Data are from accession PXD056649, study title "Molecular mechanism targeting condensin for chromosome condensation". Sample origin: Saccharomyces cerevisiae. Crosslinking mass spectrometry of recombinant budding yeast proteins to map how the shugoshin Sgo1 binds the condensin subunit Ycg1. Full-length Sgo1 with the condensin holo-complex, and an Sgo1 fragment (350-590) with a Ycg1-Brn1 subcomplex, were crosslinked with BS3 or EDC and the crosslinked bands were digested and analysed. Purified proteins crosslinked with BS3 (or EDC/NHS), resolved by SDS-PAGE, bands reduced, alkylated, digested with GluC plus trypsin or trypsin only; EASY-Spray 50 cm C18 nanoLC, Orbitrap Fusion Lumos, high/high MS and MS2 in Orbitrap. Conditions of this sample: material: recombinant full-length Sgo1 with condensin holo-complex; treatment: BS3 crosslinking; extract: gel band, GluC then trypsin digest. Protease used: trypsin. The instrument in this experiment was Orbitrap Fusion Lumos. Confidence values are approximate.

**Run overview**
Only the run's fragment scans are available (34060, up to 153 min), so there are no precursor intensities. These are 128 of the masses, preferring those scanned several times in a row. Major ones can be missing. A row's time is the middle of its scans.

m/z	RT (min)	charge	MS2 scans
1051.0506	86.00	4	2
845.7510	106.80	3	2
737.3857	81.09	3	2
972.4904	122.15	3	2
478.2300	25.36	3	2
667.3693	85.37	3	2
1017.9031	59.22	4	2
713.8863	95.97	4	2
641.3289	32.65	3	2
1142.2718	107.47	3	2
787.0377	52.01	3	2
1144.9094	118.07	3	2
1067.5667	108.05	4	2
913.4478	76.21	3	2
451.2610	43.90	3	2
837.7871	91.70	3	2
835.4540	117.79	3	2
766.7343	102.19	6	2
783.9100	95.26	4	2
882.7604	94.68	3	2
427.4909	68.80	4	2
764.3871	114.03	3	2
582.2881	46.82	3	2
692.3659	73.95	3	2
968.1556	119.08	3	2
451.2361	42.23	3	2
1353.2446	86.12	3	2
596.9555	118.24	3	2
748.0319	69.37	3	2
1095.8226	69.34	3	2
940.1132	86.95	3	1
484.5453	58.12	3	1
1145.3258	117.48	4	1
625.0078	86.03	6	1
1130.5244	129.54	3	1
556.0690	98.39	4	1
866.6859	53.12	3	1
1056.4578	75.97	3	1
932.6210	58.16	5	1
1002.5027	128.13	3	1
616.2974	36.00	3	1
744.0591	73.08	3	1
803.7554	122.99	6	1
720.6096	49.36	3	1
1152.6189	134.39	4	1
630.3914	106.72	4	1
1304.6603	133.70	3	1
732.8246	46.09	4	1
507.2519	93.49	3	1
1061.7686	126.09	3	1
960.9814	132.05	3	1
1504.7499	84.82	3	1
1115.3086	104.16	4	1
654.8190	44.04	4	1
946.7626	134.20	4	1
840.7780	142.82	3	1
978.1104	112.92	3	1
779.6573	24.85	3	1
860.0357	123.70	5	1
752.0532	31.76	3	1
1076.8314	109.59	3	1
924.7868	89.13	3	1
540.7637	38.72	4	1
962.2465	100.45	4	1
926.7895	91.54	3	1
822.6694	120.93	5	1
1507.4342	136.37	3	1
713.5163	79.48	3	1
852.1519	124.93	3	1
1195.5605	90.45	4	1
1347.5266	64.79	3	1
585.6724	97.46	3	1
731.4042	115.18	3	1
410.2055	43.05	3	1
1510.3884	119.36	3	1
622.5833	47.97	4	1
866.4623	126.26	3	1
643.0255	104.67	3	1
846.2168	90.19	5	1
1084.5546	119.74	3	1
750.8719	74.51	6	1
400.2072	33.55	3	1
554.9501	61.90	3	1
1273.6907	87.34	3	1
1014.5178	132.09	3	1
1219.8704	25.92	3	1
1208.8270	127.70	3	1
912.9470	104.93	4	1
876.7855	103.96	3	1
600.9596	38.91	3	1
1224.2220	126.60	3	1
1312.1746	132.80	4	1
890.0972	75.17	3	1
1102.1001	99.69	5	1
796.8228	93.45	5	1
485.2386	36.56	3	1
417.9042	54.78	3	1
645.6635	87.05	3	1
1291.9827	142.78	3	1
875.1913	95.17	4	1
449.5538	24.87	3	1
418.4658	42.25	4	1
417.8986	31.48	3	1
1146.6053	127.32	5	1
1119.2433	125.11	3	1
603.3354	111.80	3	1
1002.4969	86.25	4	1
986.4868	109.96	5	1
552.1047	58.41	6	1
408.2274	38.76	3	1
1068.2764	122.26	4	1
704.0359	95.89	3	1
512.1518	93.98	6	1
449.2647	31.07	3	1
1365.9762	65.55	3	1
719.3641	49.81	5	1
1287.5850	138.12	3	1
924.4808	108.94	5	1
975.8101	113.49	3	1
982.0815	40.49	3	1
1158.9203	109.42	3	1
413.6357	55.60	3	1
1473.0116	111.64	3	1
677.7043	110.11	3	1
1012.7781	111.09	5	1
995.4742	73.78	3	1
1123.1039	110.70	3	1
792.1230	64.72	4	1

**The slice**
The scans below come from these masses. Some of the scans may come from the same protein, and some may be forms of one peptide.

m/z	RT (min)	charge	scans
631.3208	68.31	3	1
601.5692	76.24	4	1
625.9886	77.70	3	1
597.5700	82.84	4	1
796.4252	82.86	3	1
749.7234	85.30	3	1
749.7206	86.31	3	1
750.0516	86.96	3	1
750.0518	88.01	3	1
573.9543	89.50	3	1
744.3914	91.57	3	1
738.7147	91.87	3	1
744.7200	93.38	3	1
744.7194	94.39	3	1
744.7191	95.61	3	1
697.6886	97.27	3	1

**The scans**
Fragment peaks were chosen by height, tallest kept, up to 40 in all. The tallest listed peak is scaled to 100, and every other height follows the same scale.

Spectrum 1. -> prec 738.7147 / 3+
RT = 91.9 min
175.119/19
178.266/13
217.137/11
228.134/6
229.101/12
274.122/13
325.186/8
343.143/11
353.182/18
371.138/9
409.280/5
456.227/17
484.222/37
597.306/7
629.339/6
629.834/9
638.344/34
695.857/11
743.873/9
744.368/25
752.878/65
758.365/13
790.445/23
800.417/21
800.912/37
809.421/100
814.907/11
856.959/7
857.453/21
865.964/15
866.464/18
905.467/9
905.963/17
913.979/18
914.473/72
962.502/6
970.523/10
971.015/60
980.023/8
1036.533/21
Ion assignments: -
Possible identities: unidentified

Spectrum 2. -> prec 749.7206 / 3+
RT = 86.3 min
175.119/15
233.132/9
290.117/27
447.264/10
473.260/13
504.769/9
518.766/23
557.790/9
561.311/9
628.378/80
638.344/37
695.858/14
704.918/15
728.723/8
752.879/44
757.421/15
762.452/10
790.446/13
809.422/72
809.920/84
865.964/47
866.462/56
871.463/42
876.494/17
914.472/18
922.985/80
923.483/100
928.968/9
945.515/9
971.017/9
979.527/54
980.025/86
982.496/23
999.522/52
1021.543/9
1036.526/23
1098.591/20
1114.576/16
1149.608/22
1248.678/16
Ion assignments: 175.119 is y1, 790.446 is y6, 638.344 is y10++, 695.858 is y11++, 752.879 is y12++, 809.422 is y13++, 865.964 is y14++, 922.985 is y15++, 979.527 is y16++, 290.117 is b3, 914.472 is y15-NH3++, 971.017 is y16-NH3++, 809.920 is y13++ M+1, 866.462 is y14++ M+1, 923.483 is y15++ M+1, 980.025 is y16++ M+1
Possible identities:
#1 AAM[Oxidation]LNLINDNNTRPYILER (confident)

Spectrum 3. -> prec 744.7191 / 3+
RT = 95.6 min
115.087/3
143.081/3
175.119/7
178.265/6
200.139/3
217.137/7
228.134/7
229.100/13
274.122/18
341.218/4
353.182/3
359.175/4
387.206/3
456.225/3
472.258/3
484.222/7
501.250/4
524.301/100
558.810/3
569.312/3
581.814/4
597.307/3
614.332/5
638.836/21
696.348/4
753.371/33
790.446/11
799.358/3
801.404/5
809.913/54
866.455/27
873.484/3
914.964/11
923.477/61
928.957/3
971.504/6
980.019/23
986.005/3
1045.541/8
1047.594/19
Ion assignments: 175.119 is y1, 790.446 is y6, 1047.594 is y8, 524.301 is y8++, 581.814 is y9++, 638.836 is y10++, 696.348 is y11++, 753.371 is y12++, 809.913 is y13++, 866.455 is y14++, 923.477 is y15++, 980.019 is y16++, 1045.541 is y17++, 143.081 is b2, 274.122 is b3, 387.206 is b4, 501.250 is b5, 614.332 is b6, 801.404 is y13-NH3++, 914.964 is y15-NH3++, 971.504 is y16-NH3++, 484.222 is b5-NH3, 597.307 is b6-NH3, 115.087 is a2, 200.139 is int LN-CO, 228.134 is int LN, 341.218 is int LNL, 359.175 is int MLN, 472.258 is int MLNL
Possible identities:
#1 AAMLNLINDNN[Deamidated]TRPYILER (confident)

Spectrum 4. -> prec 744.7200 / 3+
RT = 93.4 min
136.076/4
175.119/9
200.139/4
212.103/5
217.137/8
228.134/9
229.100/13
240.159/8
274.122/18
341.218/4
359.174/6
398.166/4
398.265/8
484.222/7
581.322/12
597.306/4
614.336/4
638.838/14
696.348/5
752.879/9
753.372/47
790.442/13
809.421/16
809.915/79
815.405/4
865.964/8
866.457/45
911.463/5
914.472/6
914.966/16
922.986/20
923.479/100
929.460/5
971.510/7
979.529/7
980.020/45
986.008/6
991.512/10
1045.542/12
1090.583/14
The same precursor as scan 3, but 2 min earlier. A modification may sit on another residue here, which would move the fragments between the two sites. Recurring here: scan 3's y10++, y11++, y12++, y13++, y14++, y15++, y16++ and y17++.
Ion assignments: 175.119 is y1, 790.442 is y6, 581.322 is y9++, 638.838 is y10++, 696.348 is y11++, 753.372 is y12++, 809.915 is y13++, 866.457 is y14++, 923.479 is y15++, 980.020 is y16++, 1045.542 is y17++, 274.122 is b3, 614.336 is b6, 914.472 is y15-H2O++, 914.966 is y15-NH3++, 971.510 is y16-NH3++, 484.222 is b5-NH3, 597.306 is b6-NH3, 200.139 is int LN-CO, 228.134 is int LN, 341.218 is int LNL, 359.174 is int MLN, 136.076 is imm(Y)
Possible identities:
#1 AAMLNLINDN[Deamidated]NTRPYILER (fairly confident)
#2 AAMLNLINDNN[Deamidated]TRPYILER (doubtful)

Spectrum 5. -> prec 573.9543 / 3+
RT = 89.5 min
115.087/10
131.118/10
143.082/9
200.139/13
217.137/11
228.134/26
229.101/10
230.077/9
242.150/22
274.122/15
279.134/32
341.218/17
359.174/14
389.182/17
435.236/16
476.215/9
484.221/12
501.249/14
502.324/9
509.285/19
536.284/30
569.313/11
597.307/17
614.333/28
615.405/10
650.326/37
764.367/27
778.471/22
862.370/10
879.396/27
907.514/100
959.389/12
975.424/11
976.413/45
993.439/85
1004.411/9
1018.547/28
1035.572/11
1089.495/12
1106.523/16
Relative to scan 3, this peptide measures about 512.29 Da lighter. Recurring here: scan 3's b2, b3, b5 and b6.
Ion assignments: 279.134 is y2, 435.236 is y3, 536.284 is y4, 650.326 is y5, 764.367 is y6, 879.396 is y7, 993.439 is y8, 1106.523 is y9, 143.082 is b2, 274.122 is b3, 501.249 is b5, 614.333 is b6, 862.370 is y7-NH3, 975.424 is y8-H2O, 976.413 is y8-NH3, 1089.495 is y9-NH3, 484.221 is b5-NH3, 597.307 is b6-NH3, 115.087 is a2, 200.139 is int LN-CO, 228.134 is int LN, 230.077 is int ND, 341.218 is int LNL, 359.174 is int MLN
Possible identities:
#1 AAMLNLINDNNTRPY (confident)

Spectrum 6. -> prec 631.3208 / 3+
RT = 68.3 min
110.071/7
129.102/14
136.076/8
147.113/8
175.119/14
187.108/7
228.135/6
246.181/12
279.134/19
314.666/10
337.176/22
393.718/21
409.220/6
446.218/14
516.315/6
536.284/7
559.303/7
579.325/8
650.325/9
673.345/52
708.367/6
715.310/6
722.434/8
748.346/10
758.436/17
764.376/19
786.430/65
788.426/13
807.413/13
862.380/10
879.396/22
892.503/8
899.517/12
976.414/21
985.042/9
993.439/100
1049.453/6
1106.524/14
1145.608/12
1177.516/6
Relative to scan 5, this peptide measures about 172.10 Da heavier. The peaks in common include scan 5's y2, y4, y5, y6, y7, y8 and y9. Moved by the same mass: scan 5's b3 to 446.218 (b4 here), b5 to 673.345 (b6 here), b6 to 786.430 (b7 here).
Ion assignments: 279.134 is y2, 536.284 is y4, 650.325 is y5, 764.376 is y6, 879.396 is y7, 993.439 is y8, 1106.524 is y9, 446.218 is b4, 559.303 is b5, 673.345 is b6, 337.176 is b6++, 786.430 is b7, 393.718 is b7++, 899.517 is b8, 807.413 is b14++, 976.414 is y8-NH3, 722.434 is b7-CH4SO, 758.436 is a7, 228.135 is int LN, 136.076 is imm(Y)
Possible identities:
#1 RAAM[Oxidation]LNLINDNNTRPY (confident)

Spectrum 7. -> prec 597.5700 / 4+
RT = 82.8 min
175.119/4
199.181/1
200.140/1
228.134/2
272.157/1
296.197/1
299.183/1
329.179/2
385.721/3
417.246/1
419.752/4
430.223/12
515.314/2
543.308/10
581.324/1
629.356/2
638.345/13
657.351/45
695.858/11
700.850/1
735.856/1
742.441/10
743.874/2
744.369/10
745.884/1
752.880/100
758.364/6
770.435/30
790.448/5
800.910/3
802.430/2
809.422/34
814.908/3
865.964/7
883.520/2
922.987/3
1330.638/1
Compared with scan 2, the neutral mass is about 140.11 Da heavier. The peaks in common include scan 2's y1, y6, y10++, y11++, y12++, y13++, y14++ and y15++. Moved by the same mass: that scan's b3 to 430.223 (b4 here).
Ion assignments: 175.119 is y1, 417.246 is y3, 790.448 is y6, 581.324 is y9++, 638.345 is y10++, 695.858 is y11++, 752.880 is y12++, 809.422 is y13++, 865.964 is y14++, 922.987 is y15++, 299.183 is b3, 430.223 is b4, 543.308 is b5, 272.157 is b5++, 657.351 is b6, 329.179 is b6++, 770.435 is b7, 385.721 is b7++, 883.520 is b8, 743.874 is y12-H2O++, 744.369 is y12-NH3++, 800.910 is y13-NH3++, 515.314 is a5, 629.356 is a6, 742.441 is a7, 200.140 is int LN-CO, 228.134 is int LN
Possible identities:
#1 RAAMLNLINDNNTRPYILER (confident)

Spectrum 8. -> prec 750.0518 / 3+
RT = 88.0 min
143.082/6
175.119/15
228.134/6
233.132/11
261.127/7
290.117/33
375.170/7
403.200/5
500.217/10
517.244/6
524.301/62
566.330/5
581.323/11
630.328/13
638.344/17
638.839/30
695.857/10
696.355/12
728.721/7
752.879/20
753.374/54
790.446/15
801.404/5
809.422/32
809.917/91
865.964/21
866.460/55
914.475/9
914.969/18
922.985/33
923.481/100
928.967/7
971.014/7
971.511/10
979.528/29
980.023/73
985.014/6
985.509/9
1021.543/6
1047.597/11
Ion assignments: 175.119 is y1, 790.446 is y6, 1047.597 is y8, 524.301 is y8++, 638.839 is y10++, 696.355 is y11++, 753.374 is y12++, 809.917 is y13++, 866.460 is y14++, 923.481 is y15++, 980.023 is y16++, 143.082 is b2, 290.117 is b3, 403.200 is b4, 517.244 is b5, 630.328 is b6, 801.404 is y13-NH3++, 914.475 is y15-H2O++, 914.969 is y15-NH3++, 971.014 is y16-H2O++, 971.511 is y16-NH3++, 500.217 is b5-NH3, 566.330 is b6-CH4SO, 728.721 is precursor-CH4SO+++, 228.134 is int LN, 233.132 is int M[Oxidation]L-CO, 261.127 is int M[Oxidation]L, 375.170 is int M[Oxidation]LN
Possible identities:
#1 AAM[Oxidation]LNLINDNN[Deamidated]TRPYILER (tentative)
#2 AAM[Oxidation]LNLIN[Deamidated]DNNTRPYILER (doubtful)
#3 AAM[Oxidation]LNLINDN[Deamidated]NTRPYILER (doubtful)

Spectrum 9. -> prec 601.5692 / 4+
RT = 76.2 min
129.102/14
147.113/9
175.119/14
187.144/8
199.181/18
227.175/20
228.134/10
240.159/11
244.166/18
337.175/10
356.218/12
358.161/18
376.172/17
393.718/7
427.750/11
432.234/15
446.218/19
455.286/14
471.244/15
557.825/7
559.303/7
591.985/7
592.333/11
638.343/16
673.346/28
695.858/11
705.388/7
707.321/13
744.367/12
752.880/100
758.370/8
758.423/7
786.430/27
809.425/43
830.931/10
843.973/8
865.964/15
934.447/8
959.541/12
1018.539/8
Relative to scan 7, the neutral mass is about 16.00 Da heavier. The peaks in common include scan 7's y1, y10++, y11++, y12++, y13++ and y14++. Shifted by that mass, divided by the ion's charge: scan 7's b4 to 446.218, b5 to 559.303, b6 to 673.346, b6++ to 337.175, b7 to 786.430.
Ion assignments: 175.119 is y1, 638.343 is y10++, 695.858 is y11++, 752.880 is y12++, 809.425 is y13++, 865.964 is y14++, 446.218 is b4, 559.303 is b5, 673.346 is b6, 337.175 is b6++, 786.430 is b7, 393.718 is b7++, 744.367 is y12-NH3++, 199.181 is int LI-CO, 227.175 is int LI, 228.134 is int LN, 356.218 is int ILE
Possible identities:
#1 RAAM[Oxidation]LNLINDNNTRPYILER (fairly confident)

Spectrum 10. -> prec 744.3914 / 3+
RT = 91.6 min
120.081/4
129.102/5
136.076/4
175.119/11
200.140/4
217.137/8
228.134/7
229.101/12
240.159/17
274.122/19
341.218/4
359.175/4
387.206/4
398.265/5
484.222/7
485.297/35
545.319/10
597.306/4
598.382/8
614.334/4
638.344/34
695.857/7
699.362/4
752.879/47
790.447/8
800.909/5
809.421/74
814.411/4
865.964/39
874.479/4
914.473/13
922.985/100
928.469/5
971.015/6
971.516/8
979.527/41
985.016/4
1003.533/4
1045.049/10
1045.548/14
Relative to scan 3, the neutral mass is about 0.98 Da lighter. The peaks in common include that scan's b3, b4, b6, y1 and y6. Moved by the same mass, divided by the ion's charge: scan 3's y10++ to 638.344, y11++ to 695.857, y12++ to 752.879, y13++ to 809.421, y14++ to 865.964.
Ion assignments: 175.119 is y1, 790.447 is y6, 638.344 is y10++, 695.857 is y11++, 752.879 is y12++, 809.421 is y13++, 865.964 is y14++, 922.985 is y15++, 979.527 is y16++, 1045.049 is y17++, 274.122 is b3, 387.206 is b4, 614.334 is b6, 800.909 is y13-NH3++, 914.473 is y15-NH3++, 971.015 is y16-NH3++, 484.222 is b5-NH3, 597.306 is b6-NH3, 200.140 is int LN-CO, 228.134 is int LN, 341.218 is int LNL, 359.175 is int MLN, 136.076 is imm(Y), 971.516 is y16-NH3++ M+1, 1045.548 is y17++ M+1
Possible identities:
#1 AAMLNLINDNNTRPYILER (confident)

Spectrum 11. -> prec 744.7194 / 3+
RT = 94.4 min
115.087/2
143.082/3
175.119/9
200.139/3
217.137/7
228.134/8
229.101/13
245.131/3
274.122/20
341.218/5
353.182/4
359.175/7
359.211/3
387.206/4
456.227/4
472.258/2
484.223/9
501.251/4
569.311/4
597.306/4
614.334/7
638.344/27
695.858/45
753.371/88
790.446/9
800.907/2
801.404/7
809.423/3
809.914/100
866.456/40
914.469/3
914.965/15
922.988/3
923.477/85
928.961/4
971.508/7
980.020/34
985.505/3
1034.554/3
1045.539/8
Same precursor as scan 3. A modification may sit on another residue here, which would move the fragments between the two sites. Shared peaks include that scan's y1, y6, y12++, y13++, y14++, y15++, y16++ and y17++.
Ion assignments: 175.119 is y1, 790.446 is y6, 638.344 is y10++, 695.858 is y11++, 753.371 is y12++, 809.914 is y13++, 866.456 is y14++, 923.477 is y15++, 980.020 is y16++, 1045.539 is y17++, 143.082 is b2, 274.122 is b3, 387.206 is b4, 501.251 is b5, 614.334 is b6, 800.907 is y13-H2O++, 801.404 is y13-NH3++, 914.469 is y15-H2O++, 914.965 is y15-NH3++, 971.508 is y16-NH3++, 484.223 is b5-NH3, 597.306 is b6-NH3, 115.087 is a2, 359.211 is a4, 200.139 is int LN-CO, 217.137 is int ML-CO, 228.134 is int LN, 245.131 is int ML, 341.218 is int LNL, 359.175 is int MLN, 472.258 is int MLNL
Possible identities:
#1 AAMLNLIN[Deamidated]DNNTRPYILER (confident)

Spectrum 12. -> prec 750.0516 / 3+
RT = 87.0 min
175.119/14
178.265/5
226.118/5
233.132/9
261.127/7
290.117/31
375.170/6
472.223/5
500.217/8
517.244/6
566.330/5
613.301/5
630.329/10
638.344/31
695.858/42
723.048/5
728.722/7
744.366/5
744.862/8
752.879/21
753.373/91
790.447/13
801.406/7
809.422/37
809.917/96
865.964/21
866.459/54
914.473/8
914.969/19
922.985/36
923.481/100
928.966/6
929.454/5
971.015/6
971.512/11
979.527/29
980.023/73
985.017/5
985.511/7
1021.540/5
Relative to scan 2, the neutral mass is about 0.99 Da heavier. Shared peaks include that scan's b3, y1, y6, y10++ and y11++. Shifted by that mass, divided by the ion's charge: scan 2's y12++ to 753.373, y13++ to 809.917, y14++ to 866.459, y15++ to 923.481, y16++ to 980.023.
Ion assignments: 175.119 is y1, 790.447 is y6, 638.344 is y10++, 695.858 is y11++, 753.373 is y12++, 809.917 is y13++, 866.459 is y14++, 923.481 is y15++, 980.023 is y16++, 290.117 is b3, 517.244 is b5, 630.329 is b6, 744.862 is y12-NH3++, 801.406 is y13-NH3++, 914.473 is y15-H2O++, 914.969 is y15-NH3++, 971.015 is y16-H2O++, 971.512 is y16-NH3++, 226.118 is b3-CH4SO, 500.217 is b5-NH3, 566.330 is b6-CH4SO, 613.301 is b6-NH3, 728.722 is precursor-CH4SO+++, 233.132 is int M[Oxidation]L-CO, 261.127 is int M[Oxidation]L, 375.170 is int M[Oxidation]LN
Possible identities:
#1 AAM[Oxidation]LNLIN[Deamidated]DNNTRPYILER (fairly confident)

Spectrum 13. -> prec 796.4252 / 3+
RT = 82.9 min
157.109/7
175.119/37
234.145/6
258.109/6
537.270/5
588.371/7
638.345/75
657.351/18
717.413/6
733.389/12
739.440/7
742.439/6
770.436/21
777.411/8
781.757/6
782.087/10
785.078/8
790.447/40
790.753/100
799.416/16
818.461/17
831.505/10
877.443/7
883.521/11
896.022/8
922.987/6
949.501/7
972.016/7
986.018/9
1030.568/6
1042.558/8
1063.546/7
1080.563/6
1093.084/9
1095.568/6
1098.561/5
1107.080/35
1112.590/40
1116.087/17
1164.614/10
Same neutral mass as scan 7, in a different charge state and at about the same time. The peaks in common include that scan's b6, b7, b8, y1, y6, y10++ and y15++.
Ion assignments: 175.119 is y1, 790.447 is y6, 638.345 is y10++, 922.987 is y15++, 1080.563 is y18++, 1116.087 is y19++, 657.351 is b6, 770.436 is b7, 883.521 is b8, 1112.590 is b10, 799.416 is b14++, 986.018 is b17++, 1042.558 is b18++, 1107.080 is b19++, 157.109 is y1-H2O, 1030.568 is y8-NH3, 1095.568 is b10-NH3, 1098.561 is b19-NH3++, 742.439 is a7, 790.753 is precursor-NH3+++
Possible identities:
#1 RAAMLNLINDNNTRPYILER (confident)
Apparently also in the isolation window: GEAMQYDLSTTGGNSGSPVFNEK (3+, m/z 797.03): 258.109 is b3, 537.270 is y4, 733.389 is y6, 877.443 is y8

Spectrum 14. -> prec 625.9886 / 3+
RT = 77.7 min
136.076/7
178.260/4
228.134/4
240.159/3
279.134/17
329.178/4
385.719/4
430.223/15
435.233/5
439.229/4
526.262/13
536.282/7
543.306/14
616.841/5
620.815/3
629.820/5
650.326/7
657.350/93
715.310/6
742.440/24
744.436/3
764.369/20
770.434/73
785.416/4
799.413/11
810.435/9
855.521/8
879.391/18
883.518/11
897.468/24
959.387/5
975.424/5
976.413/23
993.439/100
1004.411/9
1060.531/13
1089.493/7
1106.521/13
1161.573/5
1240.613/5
Relative to scan 6, the neutral mass is about 16.00 Da lighter. Recurring here: scan 6's y2, y4, y5, y6, y7, y8 and y9. Moved by the same mass, divided by the ion's charge: scan 6's b4 to 430.223, b5 to 543.306, b6 to 657.350, b6++ to 329.178, b7 to 770.434.
Ion assignments: 279.134 is y2, 435.233 is y3, 536.282 is y4, 650.326 is y5, 764.369 is y6, 879.391 is y7, 993.439 is y8, 1106.521 is y9, 430.223 is b4, 543.306 is b5, 657.350 is b6, 329.178 is b6++, 770.434 is b7, 385.719 is b7++, 883.518 is b8, 799.413 is b14++, 975.424 is y8-H2O, 976.413 is y8-NH3, 1089.493 is y9-NH3, 742.440 is a7, 855.521 is a8, 228.134 is int LN, 136.076 is imm(Y)
Possible identities:
#1 RAAMLNLINDNNTRPY (confident)

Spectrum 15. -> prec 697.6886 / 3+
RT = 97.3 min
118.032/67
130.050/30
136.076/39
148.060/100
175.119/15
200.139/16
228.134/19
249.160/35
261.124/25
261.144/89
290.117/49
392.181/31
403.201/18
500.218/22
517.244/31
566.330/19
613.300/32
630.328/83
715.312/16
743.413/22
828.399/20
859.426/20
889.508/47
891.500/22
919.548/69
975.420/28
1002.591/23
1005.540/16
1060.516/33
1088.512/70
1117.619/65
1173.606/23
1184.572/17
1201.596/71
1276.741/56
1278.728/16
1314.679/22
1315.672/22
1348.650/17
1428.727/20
Relative to scan 12, the neutral mass is about 157.09 Da lighter. Shared peaks include scan 12's b3, b5 and b6.
Ion assignments: 148.060 is y1, 261.144 is y2, 891.500 is y7, 1005.540 is y8, 1348.650 is y11, 290.117 is b3, 403.201 is b4, 517.244 is b5, 630.328 is b6, 743.413 is b7, 859.426 is b15++, 130.050 is y1-H2O, 500.218 is b5-NH3, 566.330 is b6-CH4SO, 613.300 is b6-NH3, 200.139 is int LN-CO, 228.134 is int LN, 261.124 is int M[Oxidation]L, 136.076 is imm(Y)
Possible identities:
#1 AAM[Oxidation]LNLINDNNTRPYILE (confident)

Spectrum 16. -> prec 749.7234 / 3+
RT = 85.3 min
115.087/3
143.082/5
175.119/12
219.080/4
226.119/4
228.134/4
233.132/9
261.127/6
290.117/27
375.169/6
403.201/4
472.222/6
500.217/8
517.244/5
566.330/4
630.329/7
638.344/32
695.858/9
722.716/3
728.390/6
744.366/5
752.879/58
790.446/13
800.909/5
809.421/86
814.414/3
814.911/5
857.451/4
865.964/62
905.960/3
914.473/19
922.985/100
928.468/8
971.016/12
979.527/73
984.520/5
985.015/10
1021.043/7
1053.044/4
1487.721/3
The same precursor as scan 2. The peaks in common include scan 2's y6, y10++, y11++, y12++, y13++, y14++, y15++ and y16++.
Ion assignments: 175.119 is y1, 790.446 is y6, 638.344 is y10++, 695.858 is y11++, 752.879 is y12++, 809.421 is y13++, 865.964 is y14++, 922.985 is y15++, 979.527 is y16++, 1053.044 is y17++, 143.082 is b2, 290.117 is b3, 403.201 is b4, 517.244 is b5, 630.329 is b6, 857.451 is b8, 1487.721 is y12-NH3, 744.366 is y12-NH3++, 800.909 is y13-NH3++, 914.473 is y15-NH3++, 971.016 is y16-NH3++, 1021.043 is y17-CH4SO++, 226.119 is b3-CH4SO, 500.217 is b5-NH3, 566.330 is b6-CH4SO, 115.087 is a2, 728.390 is precursor-CH4SO+++, 219.080 is int AM[Oxidation], 228.134 is int LN, 233.132 is int M[Oxidation]L-CO, 261.127 is int M[Oxidation]L, 375.169 is int M[Oxidation]LN
Possible identities:
#1 AAM[Oxidation]LNLINDNNTRPYILER (confident)

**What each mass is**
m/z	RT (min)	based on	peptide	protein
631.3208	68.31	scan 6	RAAM[Oxidation]LNLINDNNTRPY	YCG1
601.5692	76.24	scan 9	RAAM[Oxidation]LNLINDNNTRPYILER	YCG1
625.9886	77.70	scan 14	RAAMLNLINDNNTRPY	YCG1
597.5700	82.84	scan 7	RAAMLNLINDNNTRPYILER	YCG1
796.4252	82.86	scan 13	RAAMLNLINDNNTRPYILER	YCG1
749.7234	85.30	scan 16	AAM[Oxidation]LNLINDNNTRPYILER	YCG1
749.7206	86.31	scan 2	AAM[Oxidation]LNLINDNNTRPYILER	YCG1
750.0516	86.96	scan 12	AAM[Oxidation]LNLIN[Deamidated]DNNTRPYILER	YCG1
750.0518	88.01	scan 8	AAM[Oxidation]LNLINDNN[Deamidated]TRPYILER (site uncertain)	YCG1
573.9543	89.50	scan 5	AAMLNLINDNNTRPY	YCG1
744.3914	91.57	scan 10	AAMLNLINDNNTRPYILER	YCG1
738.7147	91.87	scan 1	no label	-
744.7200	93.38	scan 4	AAMLNLINDN[Deamidated]NTRPYILER (site uncertain)	YCG1
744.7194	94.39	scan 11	AAMLNLIN[Deamidated]DNNTRPYILER	YCG1
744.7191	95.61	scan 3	AAMLNLINDNN[Deamidated]TRPYILER	YCG1
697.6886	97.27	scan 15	AAM[Oxidation]LNLINDNNTRPYILE	YCG1

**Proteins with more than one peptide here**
- Scans 2, 3, 4, 5, 6, 7, 8, 9, 10, 11, 12, 13, 14, 15 and 16: 5 peptides of Condensin complex subunit 3 (YCG1, Q06680). These scans cover residues 224-243 of its 1035 residues.